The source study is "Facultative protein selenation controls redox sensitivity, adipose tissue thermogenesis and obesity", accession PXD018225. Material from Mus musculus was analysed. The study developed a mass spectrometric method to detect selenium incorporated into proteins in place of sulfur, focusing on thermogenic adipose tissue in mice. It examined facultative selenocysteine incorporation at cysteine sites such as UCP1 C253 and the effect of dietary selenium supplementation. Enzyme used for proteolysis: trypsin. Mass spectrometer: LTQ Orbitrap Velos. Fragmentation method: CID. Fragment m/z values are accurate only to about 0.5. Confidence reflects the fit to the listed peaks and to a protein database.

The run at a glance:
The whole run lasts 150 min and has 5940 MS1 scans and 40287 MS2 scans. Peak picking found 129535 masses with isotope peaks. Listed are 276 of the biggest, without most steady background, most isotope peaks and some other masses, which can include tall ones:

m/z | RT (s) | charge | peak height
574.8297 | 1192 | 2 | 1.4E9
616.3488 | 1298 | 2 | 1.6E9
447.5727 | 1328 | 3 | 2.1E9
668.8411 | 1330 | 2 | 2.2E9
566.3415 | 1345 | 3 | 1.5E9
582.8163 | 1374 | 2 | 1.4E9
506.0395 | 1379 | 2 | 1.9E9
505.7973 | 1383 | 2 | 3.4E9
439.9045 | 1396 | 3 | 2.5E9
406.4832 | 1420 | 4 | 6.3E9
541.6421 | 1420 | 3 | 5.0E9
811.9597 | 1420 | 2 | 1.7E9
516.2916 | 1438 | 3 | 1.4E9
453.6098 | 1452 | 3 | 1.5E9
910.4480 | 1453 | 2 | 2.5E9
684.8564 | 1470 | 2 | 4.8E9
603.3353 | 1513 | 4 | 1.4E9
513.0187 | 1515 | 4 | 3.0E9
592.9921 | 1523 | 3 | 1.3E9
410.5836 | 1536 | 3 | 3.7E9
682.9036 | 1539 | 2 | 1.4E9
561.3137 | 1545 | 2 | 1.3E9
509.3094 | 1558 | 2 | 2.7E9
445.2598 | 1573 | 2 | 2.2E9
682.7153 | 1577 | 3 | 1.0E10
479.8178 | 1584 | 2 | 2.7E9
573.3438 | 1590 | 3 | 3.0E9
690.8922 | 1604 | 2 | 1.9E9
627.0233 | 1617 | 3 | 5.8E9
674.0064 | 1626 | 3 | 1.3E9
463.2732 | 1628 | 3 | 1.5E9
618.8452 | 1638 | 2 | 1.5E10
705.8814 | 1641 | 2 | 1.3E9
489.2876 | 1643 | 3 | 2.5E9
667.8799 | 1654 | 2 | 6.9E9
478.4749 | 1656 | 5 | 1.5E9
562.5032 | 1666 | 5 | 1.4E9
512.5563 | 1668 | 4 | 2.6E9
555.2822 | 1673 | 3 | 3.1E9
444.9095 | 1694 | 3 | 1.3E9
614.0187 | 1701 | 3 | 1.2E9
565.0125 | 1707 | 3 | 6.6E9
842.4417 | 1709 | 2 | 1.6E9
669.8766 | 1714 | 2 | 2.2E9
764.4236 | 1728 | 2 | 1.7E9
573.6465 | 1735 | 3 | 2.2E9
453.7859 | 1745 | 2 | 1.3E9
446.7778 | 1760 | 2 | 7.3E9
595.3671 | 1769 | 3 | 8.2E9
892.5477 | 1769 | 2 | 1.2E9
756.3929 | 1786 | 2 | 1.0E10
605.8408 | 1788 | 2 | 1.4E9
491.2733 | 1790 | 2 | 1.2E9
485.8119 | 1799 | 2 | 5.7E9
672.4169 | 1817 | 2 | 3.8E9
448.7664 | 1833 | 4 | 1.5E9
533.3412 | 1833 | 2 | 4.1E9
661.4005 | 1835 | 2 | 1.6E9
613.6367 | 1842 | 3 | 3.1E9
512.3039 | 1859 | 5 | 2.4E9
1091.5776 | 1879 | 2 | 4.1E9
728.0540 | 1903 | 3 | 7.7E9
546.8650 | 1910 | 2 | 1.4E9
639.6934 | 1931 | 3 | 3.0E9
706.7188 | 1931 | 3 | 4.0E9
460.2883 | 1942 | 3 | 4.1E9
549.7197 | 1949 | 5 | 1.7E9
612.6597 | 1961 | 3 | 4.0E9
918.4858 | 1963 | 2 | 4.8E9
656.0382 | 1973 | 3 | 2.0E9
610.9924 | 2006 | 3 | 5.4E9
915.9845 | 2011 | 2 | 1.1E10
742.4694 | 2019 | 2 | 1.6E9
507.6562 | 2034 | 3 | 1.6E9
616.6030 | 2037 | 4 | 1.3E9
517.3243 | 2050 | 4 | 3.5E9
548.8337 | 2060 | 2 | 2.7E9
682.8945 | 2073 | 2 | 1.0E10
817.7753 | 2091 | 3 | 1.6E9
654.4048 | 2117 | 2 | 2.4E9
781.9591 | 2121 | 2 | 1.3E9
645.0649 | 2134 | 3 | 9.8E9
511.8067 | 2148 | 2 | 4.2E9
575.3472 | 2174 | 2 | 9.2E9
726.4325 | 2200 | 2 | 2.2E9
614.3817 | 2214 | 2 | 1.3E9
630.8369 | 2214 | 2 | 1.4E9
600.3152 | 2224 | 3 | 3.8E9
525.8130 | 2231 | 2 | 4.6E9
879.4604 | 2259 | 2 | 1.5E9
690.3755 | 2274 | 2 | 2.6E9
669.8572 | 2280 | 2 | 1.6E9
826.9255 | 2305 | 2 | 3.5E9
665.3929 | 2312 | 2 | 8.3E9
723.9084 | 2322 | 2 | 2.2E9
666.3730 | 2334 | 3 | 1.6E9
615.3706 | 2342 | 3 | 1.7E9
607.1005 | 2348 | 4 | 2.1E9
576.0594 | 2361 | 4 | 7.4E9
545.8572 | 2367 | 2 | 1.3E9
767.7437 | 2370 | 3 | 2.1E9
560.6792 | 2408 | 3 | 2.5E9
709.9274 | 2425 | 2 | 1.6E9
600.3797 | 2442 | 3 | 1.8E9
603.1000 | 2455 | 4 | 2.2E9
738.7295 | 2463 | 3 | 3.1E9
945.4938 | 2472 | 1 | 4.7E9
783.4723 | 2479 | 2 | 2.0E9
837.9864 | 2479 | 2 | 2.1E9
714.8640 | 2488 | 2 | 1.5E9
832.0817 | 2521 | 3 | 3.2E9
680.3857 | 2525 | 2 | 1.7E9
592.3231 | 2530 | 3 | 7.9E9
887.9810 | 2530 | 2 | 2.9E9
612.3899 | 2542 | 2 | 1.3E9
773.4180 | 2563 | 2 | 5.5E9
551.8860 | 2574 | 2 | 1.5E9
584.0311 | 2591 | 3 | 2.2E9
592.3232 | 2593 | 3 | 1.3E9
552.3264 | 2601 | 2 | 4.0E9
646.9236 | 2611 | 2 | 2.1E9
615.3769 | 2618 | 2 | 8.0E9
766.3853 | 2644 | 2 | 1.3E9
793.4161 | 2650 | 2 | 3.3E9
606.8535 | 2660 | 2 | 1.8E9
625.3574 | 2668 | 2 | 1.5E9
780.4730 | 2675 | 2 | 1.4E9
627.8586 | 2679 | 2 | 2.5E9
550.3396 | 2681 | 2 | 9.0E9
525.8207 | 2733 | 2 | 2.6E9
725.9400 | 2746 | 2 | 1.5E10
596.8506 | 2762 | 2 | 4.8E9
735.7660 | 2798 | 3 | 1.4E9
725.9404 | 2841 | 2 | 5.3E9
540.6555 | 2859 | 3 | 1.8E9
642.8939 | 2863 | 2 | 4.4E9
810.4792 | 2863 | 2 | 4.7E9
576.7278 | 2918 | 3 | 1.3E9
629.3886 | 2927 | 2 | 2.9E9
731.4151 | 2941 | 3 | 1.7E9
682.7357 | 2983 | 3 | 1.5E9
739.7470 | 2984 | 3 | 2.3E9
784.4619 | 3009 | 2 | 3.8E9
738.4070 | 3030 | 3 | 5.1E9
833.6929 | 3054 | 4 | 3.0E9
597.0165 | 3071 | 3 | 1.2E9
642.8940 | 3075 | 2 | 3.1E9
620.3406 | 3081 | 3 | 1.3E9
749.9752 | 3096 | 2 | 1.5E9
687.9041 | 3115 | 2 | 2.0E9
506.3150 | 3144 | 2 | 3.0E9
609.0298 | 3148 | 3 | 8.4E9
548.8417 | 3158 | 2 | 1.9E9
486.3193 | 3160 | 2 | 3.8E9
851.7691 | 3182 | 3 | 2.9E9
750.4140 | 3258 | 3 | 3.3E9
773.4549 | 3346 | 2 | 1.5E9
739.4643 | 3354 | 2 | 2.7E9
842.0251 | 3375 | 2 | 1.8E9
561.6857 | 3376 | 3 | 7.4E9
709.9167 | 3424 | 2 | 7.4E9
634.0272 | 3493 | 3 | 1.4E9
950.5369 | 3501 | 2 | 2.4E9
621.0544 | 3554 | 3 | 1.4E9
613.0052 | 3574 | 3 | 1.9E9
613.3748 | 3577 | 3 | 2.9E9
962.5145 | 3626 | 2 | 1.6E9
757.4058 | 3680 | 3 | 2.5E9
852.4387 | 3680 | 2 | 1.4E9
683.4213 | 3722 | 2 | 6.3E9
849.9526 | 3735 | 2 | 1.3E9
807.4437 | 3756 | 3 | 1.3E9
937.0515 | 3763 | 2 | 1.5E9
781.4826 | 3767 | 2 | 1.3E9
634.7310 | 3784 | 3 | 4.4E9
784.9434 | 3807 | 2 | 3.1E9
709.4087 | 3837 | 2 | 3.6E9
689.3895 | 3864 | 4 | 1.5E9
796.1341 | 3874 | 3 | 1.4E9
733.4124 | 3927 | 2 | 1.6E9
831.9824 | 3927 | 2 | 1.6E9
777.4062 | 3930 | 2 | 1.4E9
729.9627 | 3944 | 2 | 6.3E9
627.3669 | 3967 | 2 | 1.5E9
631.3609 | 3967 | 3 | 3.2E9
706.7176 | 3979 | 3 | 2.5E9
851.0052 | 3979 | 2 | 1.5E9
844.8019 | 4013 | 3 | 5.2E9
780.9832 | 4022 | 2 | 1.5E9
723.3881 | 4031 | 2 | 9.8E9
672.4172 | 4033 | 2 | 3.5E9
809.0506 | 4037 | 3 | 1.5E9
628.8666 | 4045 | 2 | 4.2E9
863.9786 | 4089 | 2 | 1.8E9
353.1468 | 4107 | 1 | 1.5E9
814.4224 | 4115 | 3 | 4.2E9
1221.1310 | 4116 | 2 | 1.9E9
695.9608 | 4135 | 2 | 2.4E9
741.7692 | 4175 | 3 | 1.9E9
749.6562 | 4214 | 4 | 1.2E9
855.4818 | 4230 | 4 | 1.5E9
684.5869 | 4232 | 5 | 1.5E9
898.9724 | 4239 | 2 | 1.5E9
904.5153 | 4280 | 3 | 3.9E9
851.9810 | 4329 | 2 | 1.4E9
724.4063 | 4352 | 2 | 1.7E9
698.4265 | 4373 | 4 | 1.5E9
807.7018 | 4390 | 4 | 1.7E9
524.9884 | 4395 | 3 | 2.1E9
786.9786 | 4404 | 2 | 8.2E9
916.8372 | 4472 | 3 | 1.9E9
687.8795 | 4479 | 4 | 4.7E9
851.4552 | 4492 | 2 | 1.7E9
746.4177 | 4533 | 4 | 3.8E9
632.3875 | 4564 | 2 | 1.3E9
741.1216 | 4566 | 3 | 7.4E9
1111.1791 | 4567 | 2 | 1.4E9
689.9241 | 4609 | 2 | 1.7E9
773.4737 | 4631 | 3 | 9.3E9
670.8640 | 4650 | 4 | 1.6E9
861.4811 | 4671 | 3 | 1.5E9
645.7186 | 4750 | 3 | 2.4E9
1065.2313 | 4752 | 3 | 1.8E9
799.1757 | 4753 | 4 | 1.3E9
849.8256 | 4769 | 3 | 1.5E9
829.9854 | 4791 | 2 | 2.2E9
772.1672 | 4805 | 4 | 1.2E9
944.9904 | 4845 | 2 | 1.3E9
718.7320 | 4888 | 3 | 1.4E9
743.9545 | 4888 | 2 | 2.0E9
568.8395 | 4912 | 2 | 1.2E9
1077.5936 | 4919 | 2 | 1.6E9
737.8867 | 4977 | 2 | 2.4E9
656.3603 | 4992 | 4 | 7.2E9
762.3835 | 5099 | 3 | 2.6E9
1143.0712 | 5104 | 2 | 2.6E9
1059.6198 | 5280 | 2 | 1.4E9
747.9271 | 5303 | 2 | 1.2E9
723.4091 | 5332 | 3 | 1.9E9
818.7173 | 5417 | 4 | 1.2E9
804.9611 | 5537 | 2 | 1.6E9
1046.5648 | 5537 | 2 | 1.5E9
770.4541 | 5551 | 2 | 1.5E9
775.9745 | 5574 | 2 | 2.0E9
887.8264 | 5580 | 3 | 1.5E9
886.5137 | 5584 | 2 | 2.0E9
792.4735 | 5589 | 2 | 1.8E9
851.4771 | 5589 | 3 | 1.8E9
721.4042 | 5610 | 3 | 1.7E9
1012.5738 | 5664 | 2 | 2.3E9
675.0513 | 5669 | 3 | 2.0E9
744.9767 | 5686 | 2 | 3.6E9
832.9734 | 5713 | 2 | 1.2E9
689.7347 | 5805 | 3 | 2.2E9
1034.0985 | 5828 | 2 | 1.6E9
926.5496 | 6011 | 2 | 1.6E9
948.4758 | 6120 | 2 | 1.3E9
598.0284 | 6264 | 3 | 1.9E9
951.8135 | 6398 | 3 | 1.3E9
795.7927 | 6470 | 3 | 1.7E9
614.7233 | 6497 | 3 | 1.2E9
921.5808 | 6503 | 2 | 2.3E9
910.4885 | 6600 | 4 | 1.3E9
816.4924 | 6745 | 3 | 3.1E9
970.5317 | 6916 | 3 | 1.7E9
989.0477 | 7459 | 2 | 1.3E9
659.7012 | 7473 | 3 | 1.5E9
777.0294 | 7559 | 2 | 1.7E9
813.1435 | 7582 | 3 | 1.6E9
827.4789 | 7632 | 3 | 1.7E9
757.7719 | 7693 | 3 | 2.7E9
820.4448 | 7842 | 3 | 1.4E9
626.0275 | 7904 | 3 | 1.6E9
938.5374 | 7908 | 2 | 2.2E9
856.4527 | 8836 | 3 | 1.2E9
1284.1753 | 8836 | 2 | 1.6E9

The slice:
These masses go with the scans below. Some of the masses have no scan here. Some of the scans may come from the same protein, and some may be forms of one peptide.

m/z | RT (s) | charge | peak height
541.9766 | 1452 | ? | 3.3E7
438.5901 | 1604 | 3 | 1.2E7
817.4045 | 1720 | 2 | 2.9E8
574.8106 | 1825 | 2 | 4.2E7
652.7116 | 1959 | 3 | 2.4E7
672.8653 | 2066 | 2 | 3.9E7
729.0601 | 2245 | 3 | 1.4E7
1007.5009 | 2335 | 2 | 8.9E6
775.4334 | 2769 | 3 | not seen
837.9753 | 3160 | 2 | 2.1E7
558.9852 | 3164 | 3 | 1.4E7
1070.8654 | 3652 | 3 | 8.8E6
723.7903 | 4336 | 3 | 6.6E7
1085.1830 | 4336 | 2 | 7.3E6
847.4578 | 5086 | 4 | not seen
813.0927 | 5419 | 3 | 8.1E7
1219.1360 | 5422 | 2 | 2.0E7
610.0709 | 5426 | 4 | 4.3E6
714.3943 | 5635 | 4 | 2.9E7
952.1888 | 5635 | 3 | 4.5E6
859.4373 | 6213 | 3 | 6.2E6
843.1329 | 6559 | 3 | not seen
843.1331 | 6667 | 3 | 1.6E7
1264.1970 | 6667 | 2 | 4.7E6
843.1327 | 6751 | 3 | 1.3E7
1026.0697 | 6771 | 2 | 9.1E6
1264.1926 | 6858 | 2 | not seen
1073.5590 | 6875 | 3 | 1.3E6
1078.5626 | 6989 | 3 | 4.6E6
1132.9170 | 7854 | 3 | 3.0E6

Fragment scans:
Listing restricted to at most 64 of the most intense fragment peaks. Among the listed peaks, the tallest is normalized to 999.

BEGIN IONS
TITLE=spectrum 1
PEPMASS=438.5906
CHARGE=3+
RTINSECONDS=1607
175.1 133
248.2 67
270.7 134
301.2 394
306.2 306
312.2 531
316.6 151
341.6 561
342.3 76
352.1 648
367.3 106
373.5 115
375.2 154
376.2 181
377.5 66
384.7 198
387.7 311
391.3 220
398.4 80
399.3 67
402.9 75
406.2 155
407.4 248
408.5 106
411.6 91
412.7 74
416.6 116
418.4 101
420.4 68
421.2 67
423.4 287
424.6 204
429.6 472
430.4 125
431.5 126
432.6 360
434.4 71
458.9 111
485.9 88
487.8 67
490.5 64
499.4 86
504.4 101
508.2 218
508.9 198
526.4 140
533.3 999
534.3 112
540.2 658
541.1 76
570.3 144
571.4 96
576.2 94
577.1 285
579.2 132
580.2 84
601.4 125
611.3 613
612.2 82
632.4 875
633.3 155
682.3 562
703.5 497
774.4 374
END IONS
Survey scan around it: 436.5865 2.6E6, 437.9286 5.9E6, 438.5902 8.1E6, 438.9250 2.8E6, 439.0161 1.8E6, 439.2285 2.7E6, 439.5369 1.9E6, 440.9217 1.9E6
Peptide call: [+229.1629]-GFVVAAVEHR - 0.99
Source protein: Platelet-activating factor acetylhydrolase 2, cytoplasmic (Pafah2, Q8VDG7)
Assigned peaks: 175.1 y1 | 270.7 y4++ | 306.2 y5++ | 312.2 y2 | 341.6 y6++ | 352.1 b5++ | 387.7 b6++ | 391.3 y7++ | 406.2 a2 | 432.6 p-H2O+++ | 434.4 b2 | 533.3 b3 | 534.3 b3 iso1 | 540.2 y4 | 541.1 y4 iso1 | 570.3 b9++ | 611.3 y5 | 612.2 y5 iso1 | 632.4 b4 | 633.3 b4 iso1 | 682.3 y6 | 703.5 b5 | 774.4 b6

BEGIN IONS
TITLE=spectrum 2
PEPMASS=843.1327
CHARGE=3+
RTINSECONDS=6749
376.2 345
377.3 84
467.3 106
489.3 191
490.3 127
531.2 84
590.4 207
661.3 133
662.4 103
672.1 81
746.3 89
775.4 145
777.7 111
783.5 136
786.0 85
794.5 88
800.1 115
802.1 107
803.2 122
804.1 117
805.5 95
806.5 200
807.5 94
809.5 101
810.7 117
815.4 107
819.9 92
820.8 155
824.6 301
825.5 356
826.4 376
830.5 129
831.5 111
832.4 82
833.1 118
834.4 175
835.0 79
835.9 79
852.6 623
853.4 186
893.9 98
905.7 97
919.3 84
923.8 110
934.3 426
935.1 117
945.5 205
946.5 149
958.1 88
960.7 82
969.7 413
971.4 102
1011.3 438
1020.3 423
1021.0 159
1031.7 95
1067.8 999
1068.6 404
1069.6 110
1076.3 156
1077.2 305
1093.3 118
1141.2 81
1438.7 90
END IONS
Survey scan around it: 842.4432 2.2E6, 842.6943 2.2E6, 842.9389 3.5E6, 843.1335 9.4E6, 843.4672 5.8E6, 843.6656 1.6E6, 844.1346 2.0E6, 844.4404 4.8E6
Peptide call: [+229.1629]-TSIMLGLGETDEQVYATLK[+229.1629] - 0.99
Source protein: Lipoyl synthase, mitochondrial (Lias, Q99M04)
Assigned peaks: 376.2 y1 | 377.3 y1 iso1 | 489.3 y2 | 531.2 b3 | 590.4 y3 | 661.3 y4 | 775.4 b5 | 803.2 b13++ | 824.6 y5 | 852.6 b14++ | 934.3 b15++ | 945.5 b7 | 946.5 b7 iso1 | 969.7 b16++ | 1011.3 b17-H2O++ | 1020.3 b17++ | 1067.8 b18-H2O++

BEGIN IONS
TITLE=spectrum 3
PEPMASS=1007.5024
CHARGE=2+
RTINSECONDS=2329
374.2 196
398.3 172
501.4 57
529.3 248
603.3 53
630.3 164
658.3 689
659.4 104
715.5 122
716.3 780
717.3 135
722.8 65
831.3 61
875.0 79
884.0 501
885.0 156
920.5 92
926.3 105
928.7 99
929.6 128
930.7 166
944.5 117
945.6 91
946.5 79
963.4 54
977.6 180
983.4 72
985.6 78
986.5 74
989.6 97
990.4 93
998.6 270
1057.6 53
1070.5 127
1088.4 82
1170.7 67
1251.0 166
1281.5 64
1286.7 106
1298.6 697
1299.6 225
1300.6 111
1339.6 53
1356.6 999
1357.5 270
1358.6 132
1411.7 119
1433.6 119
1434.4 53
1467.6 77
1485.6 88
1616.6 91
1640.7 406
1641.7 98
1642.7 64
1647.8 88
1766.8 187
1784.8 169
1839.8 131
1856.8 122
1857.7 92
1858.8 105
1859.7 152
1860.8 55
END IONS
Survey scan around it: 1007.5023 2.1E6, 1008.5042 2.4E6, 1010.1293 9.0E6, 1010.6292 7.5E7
Peptide call: [+229.1629]-PAMEPGNGSLDLGGDAAGR - 0.99
Source protein: Heterogeneous nuclear ribonucleoprotein U (Hnrnpu, Q8VEK3)
Assigned peaks: 374.2 y4 | 398.3 b2 | 501.4 a3 | 529.3 b3 | 603.3 y7 | 630.3 a4 or y14++ | 658.3 b4 | 659.4 b4 iso1 | 716.3 y8 | 717.3 y8 iso1 | 831.3 y9 | 926.3 b7 | 944.5 y10 | 945.6 y10 iso1 | 983.4 b8 | 998.6 p-H2O++ | 1070.5 b9 | 1088.4 y12 | 1281.5 b11-NH3 | 1298.6 b11 | 1299.6 b11 iso1 | 1339.6 y15-NH3 | 1356.6 y15 | 1357.5 y15 iso1 | 1411.7 b12 | 1467.6 y16-H2O | 1485.6 y16 | 1616.6 y17 | 1640.7 b15 | 1641.7 b15 iso1 | 1839.8 b18

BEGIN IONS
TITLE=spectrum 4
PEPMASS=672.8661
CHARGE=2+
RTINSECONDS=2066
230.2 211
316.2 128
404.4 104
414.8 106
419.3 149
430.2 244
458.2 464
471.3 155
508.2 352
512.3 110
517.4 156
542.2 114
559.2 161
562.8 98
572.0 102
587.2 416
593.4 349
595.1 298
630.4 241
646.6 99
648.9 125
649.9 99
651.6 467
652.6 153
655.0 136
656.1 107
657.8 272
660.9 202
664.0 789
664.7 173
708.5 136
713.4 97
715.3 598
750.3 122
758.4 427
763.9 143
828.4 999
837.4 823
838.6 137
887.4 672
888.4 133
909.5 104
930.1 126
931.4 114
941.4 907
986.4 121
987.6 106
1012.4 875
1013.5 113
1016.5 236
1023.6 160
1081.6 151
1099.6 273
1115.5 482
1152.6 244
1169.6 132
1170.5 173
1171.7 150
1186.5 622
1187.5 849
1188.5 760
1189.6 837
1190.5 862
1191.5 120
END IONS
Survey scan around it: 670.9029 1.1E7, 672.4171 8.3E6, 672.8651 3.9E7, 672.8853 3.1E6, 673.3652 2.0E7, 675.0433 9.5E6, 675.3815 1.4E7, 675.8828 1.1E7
Peptide call: [+229.1629]-C[+125.0477]EQLLASAR - 0.99
Source protein: FK506-binding protein 15 (Fkbp15, Q6P9Q6)
Assigned peaks: 430.2 a1 | 458.2 b1 | 517.4 y5 | 559.2 a2 | 587.2 b2 | 630.4 y6 | 664.0 p-H2O++ | 715.3 b3 | 758.4 y7 | 828.4 b4 | 887.4 y8 | 888.4 y8 iso1 | 941.4 b5 | 1012.4 b6 | 1013.5 b6 iso1 | 1081.6 b7-H2O | 1099.6 b7 | 1152.6 b8-H2O | 1170.5 b8 | 1171.7 b8 iso1

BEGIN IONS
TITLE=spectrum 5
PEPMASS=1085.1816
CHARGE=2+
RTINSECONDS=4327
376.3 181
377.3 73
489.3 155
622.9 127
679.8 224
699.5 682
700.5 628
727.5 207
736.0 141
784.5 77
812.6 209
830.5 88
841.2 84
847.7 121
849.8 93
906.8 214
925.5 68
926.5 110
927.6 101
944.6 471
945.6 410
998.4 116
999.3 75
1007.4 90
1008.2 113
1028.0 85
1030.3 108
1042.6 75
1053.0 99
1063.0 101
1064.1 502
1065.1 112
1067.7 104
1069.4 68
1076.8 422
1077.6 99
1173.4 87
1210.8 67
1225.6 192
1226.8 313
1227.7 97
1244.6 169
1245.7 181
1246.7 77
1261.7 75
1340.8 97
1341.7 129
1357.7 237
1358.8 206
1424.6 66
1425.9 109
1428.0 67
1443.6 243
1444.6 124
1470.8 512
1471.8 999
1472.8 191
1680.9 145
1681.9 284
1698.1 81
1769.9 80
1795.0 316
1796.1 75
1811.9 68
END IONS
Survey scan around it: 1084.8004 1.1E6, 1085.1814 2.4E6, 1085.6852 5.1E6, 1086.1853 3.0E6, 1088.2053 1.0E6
Peptide call: [+229.1629]-ELK[+229.1629]DNGELLPILK[+229.1629] - 0.99
Source protein: Glutaredoxin-3 (Glrx3, Q9CQM9)
Assigned peaks: 376.3 y1 | 489.3 y2 | 622.9 b7++ | 699.5 y4 | 736.0 b9++ | 784.5 b10++ | 812.6 y5 | 849.8 y11++ | 925.5 y6 | 926.5 b4-H2O | 944.6 b4 | 1225.6 y9 | 1244.6 b7 | 1340.8 y10 | 1357.7 b8 | 1358.8 b8 iso1 | 1470.8 b9 | 1680.9 b11 | 1698.1 y11

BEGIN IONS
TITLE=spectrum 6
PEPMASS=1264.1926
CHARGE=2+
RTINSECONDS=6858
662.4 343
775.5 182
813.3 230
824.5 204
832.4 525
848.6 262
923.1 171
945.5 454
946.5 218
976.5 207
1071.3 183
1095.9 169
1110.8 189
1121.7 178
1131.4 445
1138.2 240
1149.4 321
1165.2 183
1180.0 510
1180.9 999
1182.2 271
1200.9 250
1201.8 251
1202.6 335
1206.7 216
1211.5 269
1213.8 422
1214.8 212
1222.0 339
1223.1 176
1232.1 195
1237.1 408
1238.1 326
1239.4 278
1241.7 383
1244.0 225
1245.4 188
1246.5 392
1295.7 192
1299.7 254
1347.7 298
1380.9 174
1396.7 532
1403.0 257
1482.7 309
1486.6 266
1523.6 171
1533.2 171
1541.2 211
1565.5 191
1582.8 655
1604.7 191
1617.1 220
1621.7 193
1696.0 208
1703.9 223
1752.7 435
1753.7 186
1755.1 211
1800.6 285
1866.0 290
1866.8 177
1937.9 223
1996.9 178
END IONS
The same neutral mass as scan 2, at another charge, but 2 min later. Recurring here: that scan's b5, b7 and y5.
Peptide call: [+229.1629]-TSIMLGLGETDEQVYATLK[+229.1629] - 0.99
Source protein: Lipoyl synthase, mitochondrial (Lias, Q99M04)
Assigned peaks: 662.4 b4 | 775.5 b5 | 824.5 y5 | 832.4 b6 | 848.6 y13++ | 945.5 b7 | 946.5 b7 iso1 | 1131.4 b9 | 1295.7 y9 | 1347.7 b11 | 1396.7 y10 | 1582.8 y12 | 1604.7 b13 | 1696.0 y13 | 1703.9 b14 | 1752.7 y14 | 1753.7 y14 iso1 | 1866.0 y15 | 1937.9 b16 | 1996.9 y16

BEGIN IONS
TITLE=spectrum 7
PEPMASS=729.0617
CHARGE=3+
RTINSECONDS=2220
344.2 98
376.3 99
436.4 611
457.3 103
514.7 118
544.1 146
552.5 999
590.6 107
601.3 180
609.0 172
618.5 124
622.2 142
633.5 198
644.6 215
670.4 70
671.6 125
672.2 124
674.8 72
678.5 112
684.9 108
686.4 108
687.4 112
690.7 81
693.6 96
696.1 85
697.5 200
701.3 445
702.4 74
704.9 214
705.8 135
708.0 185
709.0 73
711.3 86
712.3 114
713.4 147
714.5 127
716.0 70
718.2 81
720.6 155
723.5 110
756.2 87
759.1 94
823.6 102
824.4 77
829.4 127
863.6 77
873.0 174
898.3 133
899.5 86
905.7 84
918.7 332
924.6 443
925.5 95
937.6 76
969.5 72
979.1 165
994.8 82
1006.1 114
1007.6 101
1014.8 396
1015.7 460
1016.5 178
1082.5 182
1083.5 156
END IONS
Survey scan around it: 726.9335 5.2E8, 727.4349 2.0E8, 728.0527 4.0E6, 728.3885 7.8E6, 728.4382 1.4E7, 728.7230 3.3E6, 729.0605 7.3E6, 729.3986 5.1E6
Peptide call: [+229.1629]-NGK[+229.1629]TEDLAC[+125.0477]MYK[+229.1629] - 0.99
Source protein: Cullin-3 (Cul3, Q9JLV5)
Assigned peaks: 344.2 b1 | 376.3 y1 | 552.5 b6++ | 609.0 b7++ | 644.6 b8++ | 670.4 y3 | 898.3 y4 | 899.5 y4 iso1 | 905.7 b11++ | 969.5 y5 | 1082.5 y6 | 1083.5 y6 iso1

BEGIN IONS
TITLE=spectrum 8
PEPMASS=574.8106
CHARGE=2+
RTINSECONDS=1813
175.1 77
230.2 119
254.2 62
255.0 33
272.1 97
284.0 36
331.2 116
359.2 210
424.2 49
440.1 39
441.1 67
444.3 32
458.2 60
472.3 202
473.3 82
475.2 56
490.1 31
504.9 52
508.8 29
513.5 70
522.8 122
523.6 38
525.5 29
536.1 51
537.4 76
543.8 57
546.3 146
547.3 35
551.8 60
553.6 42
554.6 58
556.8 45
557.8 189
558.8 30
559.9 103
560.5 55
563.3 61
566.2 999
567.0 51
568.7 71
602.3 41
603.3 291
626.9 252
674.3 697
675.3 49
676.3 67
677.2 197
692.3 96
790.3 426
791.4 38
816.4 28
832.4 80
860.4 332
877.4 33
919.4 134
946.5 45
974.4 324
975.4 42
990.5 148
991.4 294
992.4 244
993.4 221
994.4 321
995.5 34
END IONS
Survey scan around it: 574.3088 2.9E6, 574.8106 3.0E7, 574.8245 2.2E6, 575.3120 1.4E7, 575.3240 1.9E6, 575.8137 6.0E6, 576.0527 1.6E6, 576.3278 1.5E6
Peptide call: [+229.1629]-ELMAWNR - 0.99
Source protein: Small ribosomal subunit protein mS26 (Mrps26, Q80ZS3)
Assigned peaks: 175.1 y1 | 272.1 y2-NH3 | 331.2 a1 | 359.2 b1 | 444.3 a2 | 458.2 y3-NH3 | 472.3 b2 | 473.3 b2 iso1 | 475.2 y3 | 546.3 y4 | 547.3 y4 iso1 | 566.2 p-H2O++ | 603.3 b3 | 674.3 b4 | 675.3 b4 iso1 | 677.2 y5 | 790.3 y6 | 791.4 y6 iso1 | 832.4 a5 | 860.4 b5 | 974.4 b6 | 975.4 b6 iso1

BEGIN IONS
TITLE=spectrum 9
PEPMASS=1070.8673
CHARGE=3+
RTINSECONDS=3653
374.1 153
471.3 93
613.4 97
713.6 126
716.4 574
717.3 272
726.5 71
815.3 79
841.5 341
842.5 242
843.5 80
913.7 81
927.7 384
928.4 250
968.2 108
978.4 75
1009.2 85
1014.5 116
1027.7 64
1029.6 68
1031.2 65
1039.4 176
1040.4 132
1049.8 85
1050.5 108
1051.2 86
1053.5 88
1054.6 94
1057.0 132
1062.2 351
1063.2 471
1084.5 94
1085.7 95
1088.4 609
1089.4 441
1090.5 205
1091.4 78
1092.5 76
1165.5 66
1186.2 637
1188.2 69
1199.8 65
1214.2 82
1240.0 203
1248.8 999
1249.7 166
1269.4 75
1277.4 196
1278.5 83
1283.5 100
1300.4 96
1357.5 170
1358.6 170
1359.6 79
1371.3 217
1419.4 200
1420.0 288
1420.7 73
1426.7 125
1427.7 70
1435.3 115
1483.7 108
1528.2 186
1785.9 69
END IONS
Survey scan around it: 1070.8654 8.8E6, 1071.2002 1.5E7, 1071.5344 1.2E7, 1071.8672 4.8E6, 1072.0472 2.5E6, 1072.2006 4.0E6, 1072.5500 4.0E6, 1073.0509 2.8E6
Peptide call: [+229.1629]-LQAALDNEAGGRPAMEPGN[+0.9840]GSLDLGGDAAGR - 0.40
Source protein: Heterogeneous nuclear ribonucleoprotein U (Hnrnpu, Q8VEK3), if the peptide is right
Assigned peaks: 374.1 y4 | 471.3 b2 | 613.4 b4 | 713.6 b12++ | 716.4 y8 | 717.3 y8 iso1 | 726.5 b5 | 841.5 b6 | 927.7 b16++ | 1014.5 y11-NH3 | 1053.5 b19-NH3++ or b19-H2O++ | 1062.2 b19++ | 1084.5 b8 | 1088.4 y12 | 1089.4 y12 iso1 | 1357.5 y15 | 1358.6 y15 iso1 | 1419.4 b27++ | 1785.9 y19

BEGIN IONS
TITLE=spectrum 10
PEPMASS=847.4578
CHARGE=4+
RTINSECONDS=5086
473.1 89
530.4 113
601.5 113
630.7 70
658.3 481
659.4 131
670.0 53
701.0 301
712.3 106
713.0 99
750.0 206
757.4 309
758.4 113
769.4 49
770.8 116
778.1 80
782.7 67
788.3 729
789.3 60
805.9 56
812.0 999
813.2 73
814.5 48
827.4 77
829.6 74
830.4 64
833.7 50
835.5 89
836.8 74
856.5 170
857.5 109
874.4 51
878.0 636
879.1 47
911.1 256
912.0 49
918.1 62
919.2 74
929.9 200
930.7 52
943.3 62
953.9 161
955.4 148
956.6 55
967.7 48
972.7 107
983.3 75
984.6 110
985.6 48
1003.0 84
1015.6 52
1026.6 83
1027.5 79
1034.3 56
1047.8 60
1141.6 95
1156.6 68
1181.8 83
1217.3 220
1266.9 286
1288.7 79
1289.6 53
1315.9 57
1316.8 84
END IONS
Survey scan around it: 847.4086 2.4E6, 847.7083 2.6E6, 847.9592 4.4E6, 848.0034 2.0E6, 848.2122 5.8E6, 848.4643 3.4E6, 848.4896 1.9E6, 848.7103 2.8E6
Peptide call: no reliable match

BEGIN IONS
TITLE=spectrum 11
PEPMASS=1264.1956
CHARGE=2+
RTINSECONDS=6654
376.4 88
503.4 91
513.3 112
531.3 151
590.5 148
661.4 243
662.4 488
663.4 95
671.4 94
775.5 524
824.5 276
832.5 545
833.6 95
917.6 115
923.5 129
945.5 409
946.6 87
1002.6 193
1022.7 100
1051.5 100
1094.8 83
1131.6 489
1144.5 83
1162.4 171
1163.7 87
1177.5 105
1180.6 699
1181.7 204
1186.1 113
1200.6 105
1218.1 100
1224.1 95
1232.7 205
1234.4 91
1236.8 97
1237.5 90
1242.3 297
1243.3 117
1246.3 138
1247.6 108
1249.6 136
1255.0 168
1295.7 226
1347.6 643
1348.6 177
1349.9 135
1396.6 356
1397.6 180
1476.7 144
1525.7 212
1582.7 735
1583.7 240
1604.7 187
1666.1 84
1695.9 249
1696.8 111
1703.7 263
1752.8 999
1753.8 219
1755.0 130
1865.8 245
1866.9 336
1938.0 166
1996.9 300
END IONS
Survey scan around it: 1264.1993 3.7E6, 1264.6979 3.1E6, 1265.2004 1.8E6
Same neutral mass as scan 2, in a different charge state, but 2 min earlier. Shared peaks include that scan's b3, b5, b7, y1, y3, y4 and y5.
Peptide call: [+229.1629]-TSIMLGLGETDEQVYATLK[+229.1629] - 0.99
Source protein: Lipoyl synthase, mitochondrial (Lias, Q99M04)
Assigned peaks: 376.4 y1 | 503.4 a3 | 513.3 b3-H2O | 531.3 b3 | 590.5 y3 | 661.4 y4 | 662.4 b4 | 663.4 b4 iso1 | 775.5 b5 | 824.5 y5 | 832.5 b6 | 833.6 b6 iso1 | 917.6 a7 | 923.5 y6 | 945.5 b7 | 946.6 b7 iso1 | 1002.6 b8 | 1051.5 y7 | 1131.6 b9 | 1180.6 y8 | 1181.7 y8 iso1 | 1232.7 b10 | 1255.0 p-H2O++ | 1295.7 y9 | 1347.6 b11 | 1348.6 b11 iso1 | 1396.6 y10 | 1397.6 y10 iso1 | 1476.7 b12 | 1525.7 y11 | 1582.7 y12 | 1583.7 y12 iso1 | 1604.7 b13 | 1695.9 y13 | 1696.8 y13 iso1 | 1703.7 b14 | 1752.8 y14 | 1753.8 y14 iso1 | 1865.8 y15 | 1866.9 b15 | 1938.0 b16 | 1996.9 y16

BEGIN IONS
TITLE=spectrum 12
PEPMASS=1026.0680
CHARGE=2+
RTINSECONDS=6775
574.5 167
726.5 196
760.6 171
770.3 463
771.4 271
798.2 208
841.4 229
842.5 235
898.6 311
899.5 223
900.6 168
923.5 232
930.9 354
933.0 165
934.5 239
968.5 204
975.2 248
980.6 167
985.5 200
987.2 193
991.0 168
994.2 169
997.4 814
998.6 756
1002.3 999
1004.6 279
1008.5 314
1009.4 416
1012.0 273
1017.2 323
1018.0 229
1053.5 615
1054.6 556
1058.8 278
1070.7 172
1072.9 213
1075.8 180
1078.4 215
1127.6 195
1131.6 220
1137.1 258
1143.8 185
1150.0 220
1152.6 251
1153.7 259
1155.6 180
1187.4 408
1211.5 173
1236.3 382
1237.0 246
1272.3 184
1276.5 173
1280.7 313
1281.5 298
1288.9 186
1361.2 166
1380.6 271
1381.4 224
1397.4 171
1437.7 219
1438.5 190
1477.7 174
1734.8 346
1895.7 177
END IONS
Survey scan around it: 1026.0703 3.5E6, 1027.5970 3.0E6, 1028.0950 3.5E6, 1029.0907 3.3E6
Peptide call: no peptide assigned

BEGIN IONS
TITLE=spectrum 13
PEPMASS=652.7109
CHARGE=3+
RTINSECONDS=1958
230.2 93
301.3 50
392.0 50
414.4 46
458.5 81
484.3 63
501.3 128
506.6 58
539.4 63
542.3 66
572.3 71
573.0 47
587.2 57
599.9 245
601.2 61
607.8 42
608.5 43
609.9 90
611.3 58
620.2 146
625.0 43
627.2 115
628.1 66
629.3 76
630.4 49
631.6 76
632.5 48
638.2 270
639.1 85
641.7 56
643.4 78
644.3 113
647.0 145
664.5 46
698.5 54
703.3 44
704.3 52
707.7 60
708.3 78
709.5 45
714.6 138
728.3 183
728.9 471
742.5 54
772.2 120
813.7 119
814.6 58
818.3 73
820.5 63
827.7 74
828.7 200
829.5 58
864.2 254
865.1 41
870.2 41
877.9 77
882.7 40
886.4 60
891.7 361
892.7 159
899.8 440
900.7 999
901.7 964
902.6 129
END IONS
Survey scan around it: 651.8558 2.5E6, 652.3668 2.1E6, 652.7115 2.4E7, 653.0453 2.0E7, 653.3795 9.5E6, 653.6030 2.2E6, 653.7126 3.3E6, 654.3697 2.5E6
Peptide call: [+229.1629]-ALQSLAC[+125.0477]GK[+229.1629]PTQR - 0.99
Source protein: Cullin-3 (Cul3, Q9JLV5)
Assigned peaks: 301.3 b1 | 414.4 b2 | 458.5 y6++ | 501.3 y4 | 542.3 b3 | 629.3 b4 | 647.0 p-H2O+++ | 664.5 y9++ | 728.3 b9++ | 742.5 b5 | 772.2 y11++ | 813.7 b6 | 814.6 b6 iso1 | 827.7 b11++ | 828.7 y12++ | 891.7 b12++

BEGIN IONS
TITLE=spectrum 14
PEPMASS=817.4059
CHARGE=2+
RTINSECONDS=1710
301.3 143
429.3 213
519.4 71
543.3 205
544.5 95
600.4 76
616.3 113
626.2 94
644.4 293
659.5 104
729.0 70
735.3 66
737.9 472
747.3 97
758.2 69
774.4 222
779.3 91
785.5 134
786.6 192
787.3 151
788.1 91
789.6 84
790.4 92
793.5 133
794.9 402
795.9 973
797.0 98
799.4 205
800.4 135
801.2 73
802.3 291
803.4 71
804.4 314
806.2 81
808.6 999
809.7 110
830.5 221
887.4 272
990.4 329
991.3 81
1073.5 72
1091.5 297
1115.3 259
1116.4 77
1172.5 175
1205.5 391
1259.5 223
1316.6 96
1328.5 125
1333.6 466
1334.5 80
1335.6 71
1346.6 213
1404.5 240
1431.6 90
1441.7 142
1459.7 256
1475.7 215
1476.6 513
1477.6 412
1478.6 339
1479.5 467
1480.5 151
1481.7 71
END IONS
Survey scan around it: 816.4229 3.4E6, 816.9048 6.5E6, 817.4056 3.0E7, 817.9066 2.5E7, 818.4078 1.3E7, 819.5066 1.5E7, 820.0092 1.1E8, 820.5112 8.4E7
Peptide call: [+229.1629]-AQNTWGC[+125.0477]GSSLR - 0.99
Source protein: Prelamin-A/C (Lmna, P48678)
Assigned peaks: 301.3 b1 | 429.3 b2 | 519.4 y5 | 543.3 b3 | 544.5 b3 iso1 | 616.3 a4 | 644.4 b4 | 747.3 y6 | 802.3 a5 | 804.4 y7 | 808.6 p-H2O++ | 830.5 b5 | 887.4 b6 | 990.4 y8 | 991.3 y8 iso1 | 1073.5 y9-H2O | 1091.5 y9 | 1172.5 b8 | 1205.5 y10 | 1259.5 b9 | 1316.6 y11-NH3 | 1333.6 y11 | 1334.5 y11 iso1 | 1346.6 b10 | 1441.7 b11-H2O | 1459.7 b11

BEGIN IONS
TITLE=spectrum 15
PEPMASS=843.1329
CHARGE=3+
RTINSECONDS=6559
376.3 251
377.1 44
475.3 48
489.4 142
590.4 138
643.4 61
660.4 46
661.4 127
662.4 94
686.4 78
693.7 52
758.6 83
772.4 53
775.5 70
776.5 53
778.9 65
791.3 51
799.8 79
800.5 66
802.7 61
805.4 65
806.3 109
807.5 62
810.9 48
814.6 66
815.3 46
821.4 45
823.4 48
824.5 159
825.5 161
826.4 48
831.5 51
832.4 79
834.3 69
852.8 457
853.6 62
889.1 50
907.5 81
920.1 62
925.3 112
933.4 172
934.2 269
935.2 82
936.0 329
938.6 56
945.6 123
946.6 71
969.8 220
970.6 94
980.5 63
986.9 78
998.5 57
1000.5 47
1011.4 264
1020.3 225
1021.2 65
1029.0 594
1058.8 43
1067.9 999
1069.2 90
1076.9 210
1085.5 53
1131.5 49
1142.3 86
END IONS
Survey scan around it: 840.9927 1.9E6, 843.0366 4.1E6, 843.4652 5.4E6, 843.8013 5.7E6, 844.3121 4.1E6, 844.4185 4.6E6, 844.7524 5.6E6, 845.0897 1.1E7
The same neutral mass as scan 11, in a different charge state, but 2 min earlier. The peaks in common include that scan's b5, b6, b7, b9, y1, y3, y4 and y5.
Peptide call: [+229.1629]-TSIMLGLGETDEQVYATLK[+229.1629] - 0.99
Source protein: Lipoyl synthase, mitochondrial (Lias, Q99M04)
Assigned peaks: 376.3 y1 | 377.1 y1 iso1 | 489.4 y2 | 590.4 y3 | 643.4 y4-H2O | 661.4 y4 | 775.5 b5 | 824.5 y5 | 832.4 b6 | 852.8 b14++ | 933.4 y15++ | 934.2 b15++ | 945.6 b7 | 946.6 b7 iso1 | 969.8 b16++ | 1020.3 b17++ | 1076.9 b18++ | 1131.5 b9

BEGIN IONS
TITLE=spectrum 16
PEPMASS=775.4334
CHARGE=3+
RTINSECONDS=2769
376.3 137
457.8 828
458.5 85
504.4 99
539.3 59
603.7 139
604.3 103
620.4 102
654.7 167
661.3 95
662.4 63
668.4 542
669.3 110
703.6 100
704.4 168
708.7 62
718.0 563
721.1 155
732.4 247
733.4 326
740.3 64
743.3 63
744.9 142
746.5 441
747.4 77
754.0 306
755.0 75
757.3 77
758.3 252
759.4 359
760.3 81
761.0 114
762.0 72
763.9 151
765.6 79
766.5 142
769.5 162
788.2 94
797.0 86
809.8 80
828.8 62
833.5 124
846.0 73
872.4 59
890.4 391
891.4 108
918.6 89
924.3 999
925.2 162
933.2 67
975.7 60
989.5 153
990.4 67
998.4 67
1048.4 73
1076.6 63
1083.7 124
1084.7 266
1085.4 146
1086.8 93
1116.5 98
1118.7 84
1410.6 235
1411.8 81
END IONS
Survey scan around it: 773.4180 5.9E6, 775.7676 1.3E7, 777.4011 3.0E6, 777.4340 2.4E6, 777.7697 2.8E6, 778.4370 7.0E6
Peptide call: [+229.1629]-VK[+229.1629]LDYEEVGTC[+125.0477]QK[+229.1629] - 0.99
Source protein: TBC1 domain family member 4 (Tbc1d4, Q8BYJ6)
Assigned peaks: 376.3 y1 | 457.8 b4++ | 504.4 y2 | 539.3 b5++ | 603.7 b6++ | 668.4 b7++ | 718.0 b8++ | 732.4 y3 | 746.5 b9++ | 769.5 p-H2O+++ | 788.2 b10-H2O++ | 797.0 b10++ | 833.5 y4 | 872.4 y5-H2O | 890.4 y5 | 891.4 y5 iso1 | 989.5 y6 | 990.4 y6 iso1 | 998.4 y12++ | 1118.7 y7 | 1410.6 y9 | 1411.8 y9 iso1

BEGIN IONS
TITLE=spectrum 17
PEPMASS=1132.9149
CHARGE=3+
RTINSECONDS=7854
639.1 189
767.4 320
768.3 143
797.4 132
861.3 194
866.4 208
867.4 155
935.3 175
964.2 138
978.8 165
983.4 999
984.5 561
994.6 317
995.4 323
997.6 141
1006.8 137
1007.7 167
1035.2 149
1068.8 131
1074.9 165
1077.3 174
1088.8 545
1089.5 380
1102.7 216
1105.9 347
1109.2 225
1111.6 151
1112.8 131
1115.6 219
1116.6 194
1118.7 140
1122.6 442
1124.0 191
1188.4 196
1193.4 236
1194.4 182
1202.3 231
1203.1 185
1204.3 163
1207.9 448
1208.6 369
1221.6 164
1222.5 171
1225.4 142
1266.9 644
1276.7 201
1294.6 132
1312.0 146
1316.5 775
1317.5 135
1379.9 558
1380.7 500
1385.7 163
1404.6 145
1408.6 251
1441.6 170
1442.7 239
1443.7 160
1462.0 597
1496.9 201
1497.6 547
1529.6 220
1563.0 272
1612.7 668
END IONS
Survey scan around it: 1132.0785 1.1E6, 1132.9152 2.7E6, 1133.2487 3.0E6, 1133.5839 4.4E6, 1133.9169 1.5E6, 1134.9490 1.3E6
Peptide call: [+229.1629]-THTQ[+0.9840]DAVPLTLGQEFSGYVQQVQYAMVR - 0.85
Source protein: Fumarate hydratase, mitochondrial (Fh, P97807)
Assigned peaks: 639.1 y5 | 767.4 y6 | 768.3 y6 iso1 | 861.3 b14++ | 866.4 y7 | 935.3 b15++ | 978.8 b16++ | 983.4 b7 | 984.5 b7 iso1 | 994.6 y8 | 995.4 y17++ | 1088.8 b18++ | 1102.7 y19++ | 1122.6 y9 | 1202.3 b20++ | 1207.9 y21++ | 1221.6 y10 | 1276.7 b10-H2O | 1294.6 b10 | 1379.9 b23++ | 1441.6 y12 | 1496.9 b25++

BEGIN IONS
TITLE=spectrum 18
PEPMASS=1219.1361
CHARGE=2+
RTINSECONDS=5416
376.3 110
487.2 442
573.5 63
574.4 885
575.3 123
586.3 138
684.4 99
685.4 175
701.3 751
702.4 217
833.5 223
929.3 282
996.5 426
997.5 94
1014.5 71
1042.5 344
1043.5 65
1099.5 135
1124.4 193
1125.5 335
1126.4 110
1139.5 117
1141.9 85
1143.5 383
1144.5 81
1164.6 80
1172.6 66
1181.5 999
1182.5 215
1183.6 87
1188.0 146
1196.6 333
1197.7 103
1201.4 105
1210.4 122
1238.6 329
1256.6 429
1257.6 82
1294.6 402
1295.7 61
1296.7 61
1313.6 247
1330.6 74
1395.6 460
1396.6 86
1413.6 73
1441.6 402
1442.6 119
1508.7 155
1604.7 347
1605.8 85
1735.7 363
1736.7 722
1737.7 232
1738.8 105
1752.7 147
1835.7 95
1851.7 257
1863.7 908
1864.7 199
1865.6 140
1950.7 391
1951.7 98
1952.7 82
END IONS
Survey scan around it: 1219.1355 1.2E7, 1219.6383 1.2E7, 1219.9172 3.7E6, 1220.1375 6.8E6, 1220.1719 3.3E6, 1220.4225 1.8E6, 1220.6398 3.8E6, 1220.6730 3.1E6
Peptide call: [+229.1629]-AADVDC[+125.0477]LTLGQYMQPTK[+229.1629] - 0.99
Source protein: Lipoyl synthase, mitochondrial (Lias, Q99M04)
Assigned peaks: 376.3 y1 | 487.2 b3 | 574.4 y3 | 575.3 y3 iso1 | 586.3 b4 | 684.4 y4-H2O | 685.4 y4-NH3 | 701.3 b5 | 702.4 y4 | 833.5 y5 | 929.3 b6 | 996.5 y6 | 997.5 y6 iso1 | 1014.5 a7 | 1042.5 b7 | 1043.5 b7 iso1 | 1124.4 y7 | 1125.5 b8-H2O | 1126.4 b8-H2O iso1 | 1143.5 b8 | 1144.5 b8 iso1 | 1164.6 y8-NH3 | 1181.5 y8 | 1182.5 y8 iso1 | 1238.6 b9-H2O | 1256.6 b9 | 1257.6 b9 iso1 | 1294.6 y9 | 1313.6 b10 | 1395.6 y10 | 1396.6 y10 iso1 | 1413.6 a11 | 1441.6 b11 | 1442.6 b11 iso1 | 1508.7 y11 | 1604.7 b12 | 1605.8 b12 iso1 | 1735.7 b13 | 1736.7 y12 | 1737.7 y12 iso1 | 1851.7 y13 | 1863.7 b14 | 1864.7 b14 iso1 | 1950.7 y14 | 1951.7 y14 iso1

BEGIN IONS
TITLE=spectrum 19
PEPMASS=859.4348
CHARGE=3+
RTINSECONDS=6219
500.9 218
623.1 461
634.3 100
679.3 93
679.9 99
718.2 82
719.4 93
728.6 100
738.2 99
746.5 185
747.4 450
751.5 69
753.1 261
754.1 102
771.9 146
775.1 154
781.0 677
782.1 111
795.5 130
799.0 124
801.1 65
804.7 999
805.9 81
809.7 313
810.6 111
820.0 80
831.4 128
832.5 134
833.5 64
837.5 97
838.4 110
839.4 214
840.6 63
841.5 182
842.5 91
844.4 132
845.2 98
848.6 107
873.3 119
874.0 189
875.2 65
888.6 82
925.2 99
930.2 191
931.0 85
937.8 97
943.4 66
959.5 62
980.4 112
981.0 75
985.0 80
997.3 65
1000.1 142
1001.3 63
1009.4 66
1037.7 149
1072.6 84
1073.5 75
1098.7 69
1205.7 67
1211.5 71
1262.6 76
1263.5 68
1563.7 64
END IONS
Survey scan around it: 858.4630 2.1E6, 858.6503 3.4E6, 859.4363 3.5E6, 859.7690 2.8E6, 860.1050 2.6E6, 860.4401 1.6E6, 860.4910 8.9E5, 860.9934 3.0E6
Peptide call: [+229.1629]-ARGEELDEDLFLQLTGGHEAF - 0.99
Source protein: Fermitin family homolog 3 (Fermt3, Q8K1B8)
Assigned peaks: 500.9 b7++ | 623.1 b9++ | 679.3 b10++ | 718.2 y7 | 753.1 b11++ | 781.0 b19+++ | 804.7 b20+++ | 809.7 b12++ | 831.4 y8 | 837.5 y15-H2O++ | 873.3 b13++ | 930.2 b14++ | 959.5 y9 | 980.4 b15++ | 1000.1 b16-H2O++ | 1009.4 b16++ | 1037.7 b17++ | 1072.6 y10

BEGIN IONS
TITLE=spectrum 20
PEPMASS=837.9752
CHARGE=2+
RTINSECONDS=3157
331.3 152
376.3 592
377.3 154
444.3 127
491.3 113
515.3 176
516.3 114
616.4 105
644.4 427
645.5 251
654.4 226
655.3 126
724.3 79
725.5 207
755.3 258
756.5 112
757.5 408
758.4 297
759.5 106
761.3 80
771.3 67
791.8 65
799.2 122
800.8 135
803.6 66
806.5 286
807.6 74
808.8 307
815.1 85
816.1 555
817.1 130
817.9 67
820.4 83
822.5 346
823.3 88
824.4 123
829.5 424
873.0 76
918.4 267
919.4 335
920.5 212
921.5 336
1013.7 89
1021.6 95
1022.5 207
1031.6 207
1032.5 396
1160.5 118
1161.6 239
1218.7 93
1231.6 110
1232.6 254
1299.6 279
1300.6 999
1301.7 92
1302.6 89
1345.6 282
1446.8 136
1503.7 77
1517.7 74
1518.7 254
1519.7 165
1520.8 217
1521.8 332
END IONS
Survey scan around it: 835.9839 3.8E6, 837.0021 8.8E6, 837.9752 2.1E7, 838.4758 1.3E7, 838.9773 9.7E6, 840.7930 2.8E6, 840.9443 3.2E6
Peptide call: [+229.1629]-TLAELYTYDK[+229.1629] - 0.99
Source protein: Vacuolar protein sorting-associated protein 41 homolog (Vps41, Q5KU39)
Assigned peaks: 331.3 b1 | 376.3 y1 | 377.3 y1 iso1 | 444.3 b2 | 491.3 y2 | 515.3 b3 | 616.4 a4 or y8++ | 644.4 b4 | 654.4 y3 | 655.3 y3 iso1 | 755.3 y4 | 756.5 y4 iso1 | 757.5 b5 | 918.4 y5 | 920.5 b6 | 1021.6 b7 | 1031.6 y6 | 1160.5 y7 | 1231.6 y8 | 1299.6 b9

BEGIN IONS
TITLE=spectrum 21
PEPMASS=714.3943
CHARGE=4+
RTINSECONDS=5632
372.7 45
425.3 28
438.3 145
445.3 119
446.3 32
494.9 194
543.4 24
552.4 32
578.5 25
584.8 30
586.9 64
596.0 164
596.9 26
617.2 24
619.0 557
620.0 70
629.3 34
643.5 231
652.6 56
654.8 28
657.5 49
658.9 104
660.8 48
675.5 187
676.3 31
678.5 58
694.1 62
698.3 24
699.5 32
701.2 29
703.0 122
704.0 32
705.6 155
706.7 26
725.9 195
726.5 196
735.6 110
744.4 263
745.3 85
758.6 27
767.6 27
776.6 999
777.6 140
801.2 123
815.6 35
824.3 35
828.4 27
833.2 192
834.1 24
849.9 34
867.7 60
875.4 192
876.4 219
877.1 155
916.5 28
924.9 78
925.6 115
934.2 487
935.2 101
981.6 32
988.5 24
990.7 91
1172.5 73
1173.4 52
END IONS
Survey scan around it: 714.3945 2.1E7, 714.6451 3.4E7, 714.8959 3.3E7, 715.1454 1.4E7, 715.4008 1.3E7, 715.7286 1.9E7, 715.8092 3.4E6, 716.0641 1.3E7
Peptide call: [+229.1629]-GSAPSDMLDSLTTIPELK[+229.1629]DHLR - 0.99
Source protein: Fermitin family homolog 3 (Fermt3, Q8K1B8)
Assigned peaks: 425.3 y3 | 438.3 b7++ | 445.3 b3 | 446.3 b3 iso1 | 494.9 b8++ | 596.0 b10++ | 619.0 y8++ | 629.3 b5 | 643.5 b11-H2O++ | 652.6 b11++ | 675.5 y9++ | 703.0 b12++ | 725.9 y10++ | 744.4 b6 | 745.3 b6 iso1 | 776.6 y11++ | 801.2 b14-H2O++ | 833.2 y12++ | 875.4 b7 | 876.4 y13++ | 934.2 y14++ | 988.5 b8 | 990.7 y15++

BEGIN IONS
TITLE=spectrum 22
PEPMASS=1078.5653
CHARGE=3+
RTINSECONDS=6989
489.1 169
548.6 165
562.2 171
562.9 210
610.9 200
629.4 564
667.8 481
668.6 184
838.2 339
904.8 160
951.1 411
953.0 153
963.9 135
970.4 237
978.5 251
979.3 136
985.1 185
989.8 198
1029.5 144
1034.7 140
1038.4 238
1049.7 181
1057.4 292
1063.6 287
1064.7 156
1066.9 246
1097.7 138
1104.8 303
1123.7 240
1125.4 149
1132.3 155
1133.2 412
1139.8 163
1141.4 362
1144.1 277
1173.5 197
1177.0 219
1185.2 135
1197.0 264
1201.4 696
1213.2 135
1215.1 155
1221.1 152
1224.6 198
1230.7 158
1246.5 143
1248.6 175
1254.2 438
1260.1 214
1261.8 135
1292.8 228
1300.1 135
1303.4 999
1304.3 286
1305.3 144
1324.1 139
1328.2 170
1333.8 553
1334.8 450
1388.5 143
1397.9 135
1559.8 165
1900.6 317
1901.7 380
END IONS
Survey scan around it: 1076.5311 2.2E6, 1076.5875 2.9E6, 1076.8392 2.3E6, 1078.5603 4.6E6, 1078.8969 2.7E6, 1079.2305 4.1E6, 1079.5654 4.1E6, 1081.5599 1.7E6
Peptide call: [+229.1629]-EK[+229.1629]PYFPIPEDC[+125.0477]TFIQNVPLEDR - 0.99
Source protein: Heterogeneous nuclear ribonucleoprotein U (Hnrnpu, Q8VEK3)
Assigned peaks: 489.1 b4++ | 562.2 b5++ | 610.9 b6++ | 629.4 y5 | 667.8 b7++ | 838.2 y13++ or b10++ | 951.1 y15++ | 970.4 y8 | 1123.7 b5 | 1197.0 b15++ | 1230.7 y10 | 1260.1 y20++ | 1303.4 b17++ | 1333.8 b7 | 1334.8 b7 iso1 | 1559.8 b9

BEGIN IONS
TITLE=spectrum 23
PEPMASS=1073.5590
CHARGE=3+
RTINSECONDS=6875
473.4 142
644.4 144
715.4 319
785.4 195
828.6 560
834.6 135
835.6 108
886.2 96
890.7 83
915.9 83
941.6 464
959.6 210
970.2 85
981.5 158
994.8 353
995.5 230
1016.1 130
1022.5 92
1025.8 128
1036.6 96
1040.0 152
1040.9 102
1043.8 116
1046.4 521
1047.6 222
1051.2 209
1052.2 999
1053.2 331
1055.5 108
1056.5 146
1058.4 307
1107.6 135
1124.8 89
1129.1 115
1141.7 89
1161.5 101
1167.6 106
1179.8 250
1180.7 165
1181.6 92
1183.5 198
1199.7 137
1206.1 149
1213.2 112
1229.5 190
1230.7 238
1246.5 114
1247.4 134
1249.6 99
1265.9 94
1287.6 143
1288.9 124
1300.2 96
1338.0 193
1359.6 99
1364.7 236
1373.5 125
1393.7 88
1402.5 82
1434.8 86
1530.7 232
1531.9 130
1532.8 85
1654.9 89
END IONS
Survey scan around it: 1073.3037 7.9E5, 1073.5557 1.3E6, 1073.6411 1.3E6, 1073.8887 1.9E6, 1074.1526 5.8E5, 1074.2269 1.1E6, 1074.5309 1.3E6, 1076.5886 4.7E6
Peptide call: [+229.1629]-LASLFGLDQATM[+15.9949]GHGNEFFQYTAPK[+229.1629] at M+1 - 0.70 / [+229.1629]-LASLFGLDQ[+0.9840]ATM[+15.9949]GHGNEFFQYTAPK[+229.1629] - 0.25
The 1 Da shift has two readings: isotope or deamidation.
Source protein: FK506-binding protein 15 (Fkbp15, Q6P9Q6)
Assigned peaks (top candidate): 473.4 y2 | 834.6 y12++ | 994.8 b17++ | 1022.5 y16++ | 1046.4 b8 | 1047.6 b8 iso1 | 1141.7 b19++ | 1229.5 y20++ | 1230.7 y8 | 1287.6 b21++ | 1338.0 b22++ | 1359.6 y9 | 1373.5 b23++ | 1402.5 y23++ | 1530.7 y11 | 1531.9 y11 iso1

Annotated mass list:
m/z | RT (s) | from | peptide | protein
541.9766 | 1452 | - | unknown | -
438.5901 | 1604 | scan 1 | [+229.1629]-GFVVAAVEHR | Pafah2
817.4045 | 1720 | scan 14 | [+229.1629]-AQNTWGC[+125.0477]GSSLR | Lmna
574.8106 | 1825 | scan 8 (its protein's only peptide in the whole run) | [+229.1629]-ELMAWNR | Mrps26 (rests on one peptide)
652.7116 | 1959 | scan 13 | [+229.1629]-ALQSLAC[+125.0477]GK[+229.1629]PTQR | Cul3
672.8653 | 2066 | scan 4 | [+229.1629]-C[+125.0477]EQLLASAR | Fkbp15
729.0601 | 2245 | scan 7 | [+229.1629]-NGK[+229.1629]TEDLAC[+125.0477]MYK[+229.1629] | Cul3
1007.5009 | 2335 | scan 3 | [+229.1629]-PAMEPGNGSLDLGGDAAGR | Hnrnpu
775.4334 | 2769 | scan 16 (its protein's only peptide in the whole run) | [+229.1629]-VK[+229.1629]LDYEEVGTC[+125.0477]QK[+229.1629] | Tbc1d4 (rests on one peptide)
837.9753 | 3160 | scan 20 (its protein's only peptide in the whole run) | [+229.1629]-TLAELYTYDK[+229.1629] | Vps41 (rests on one peptide)
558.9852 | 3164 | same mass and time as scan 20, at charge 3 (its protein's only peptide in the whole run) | [+229.1629]-TLAELYTYDK[+229.1629] | Vps41 (rests on one peptide)
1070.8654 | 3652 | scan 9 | [+229.1629]-LQAALDNEAGGRPAMEPGN[+0.9840]GSLDLGGDAAGR (only a guess) | Hnrnpu, if the peptide is right
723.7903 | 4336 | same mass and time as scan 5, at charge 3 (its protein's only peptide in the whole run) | [+229.1629]-ELK[+229.1629]DNGELLPILK[+229.1629] | Glrx3 (rests on one peptide)
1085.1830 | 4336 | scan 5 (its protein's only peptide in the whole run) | [+229.1629]-ELK[+229.1629]DNGELLPILK[+229.1629] | Glrx3 (rests on one peptide)
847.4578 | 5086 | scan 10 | unknown | -
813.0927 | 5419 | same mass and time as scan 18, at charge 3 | [+229.1629]-AADVDC[+125.0477]LTLGQYMQPTK[+229.1629] | Lias
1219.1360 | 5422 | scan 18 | [+229.1629]-AADVDC[+125.0477]LTLGQYMQPTK[+229.1629] | Lias
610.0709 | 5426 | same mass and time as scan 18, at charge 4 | [+229.1629]-AADVDC[+125.0477]LTLGQYMQPTK[+229.1629] | Lias
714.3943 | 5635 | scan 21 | [+229.1629]-GSAPSDMLDSLTTIPELK[+229.1629]DHLR | Fermt3
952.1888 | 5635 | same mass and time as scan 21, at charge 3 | [+229.1629]-GSAPSDMLDSLTTIPELK[+229.1629]DHLR | Fermt3
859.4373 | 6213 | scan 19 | [+229.1629]-ARGEELDEDLFLQLTGGHEAF | Fermt3
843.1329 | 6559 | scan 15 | [+229.1629]-TSIMLGLGETDEQVYATLK[+229.1629] | Lias
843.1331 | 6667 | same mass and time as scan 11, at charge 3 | [+229.1629]-TSIMLGLGETDEQVYATLK[+229.1629] | Lias
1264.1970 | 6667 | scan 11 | [+229.1629]-TSIMLGLGETDEQVYATLK[+229.1629] | Lias
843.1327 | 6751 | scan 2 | [+229.1629]-TSIMLGLGETDEQVYATLK[+229.1629] | Lias
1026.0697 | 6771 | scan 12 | unknown | -
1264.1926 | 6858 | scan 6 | [+229.1629]-TSIMLGLGETDEQVYATLK[+229.1629] | Lias
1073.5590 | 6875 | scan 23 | [+229.1629]-LASLFGLDQATM[+15.9949]GHGNEFFQYTAPK[+229.1629] at M+1 (uncertain) | Fkbp15
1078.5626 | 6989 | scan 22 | [+229.1629]-EK[+229.1629]PYFPIPEDC[+125.0477]TFIQNVPLEDR | Hnrnpu
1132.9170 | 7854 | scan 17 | [+229.1629]-THTQ[+0.9840]DAVPLTLGQEFSGYVQQVQYAMVR | Fh

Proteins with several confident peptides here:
- Scans 2, 6, 11, 15 and 18: 2 peptides of Lipoyl synthase, mitochondrial (Lias, Q99M04). These scans cover residues 275-293 and 297-313 of its 373 residues.
- Scans 3 and 22: 2 peptides of Heterogeneous nuclear ribonucleoprotein U (Hnrnpu, Q8VEK3). These scans cover residues 50-68 and 439-460 of its 800 residues. Scan 9 may belong here too.
- Scans 4 and 23: 2 peptides of FK506-binding protein 15 (Fkbp15, Q6P9Q6). These scans cover residues 21-45 and 807-815 of its 1216 residues.
- Scans 7 and 13: 2 peptides of Cullin-3 (Cul3, Q9JLV5). These scans cover residues 290-301 and 630-642 of its 768 residues.
- Scans 19 and 21: 2 peptides of Fermitin family homolog 3 (Fermt3, Q8K1B8). These scans cover residues 336-357 and 645-665 of its 665 residues.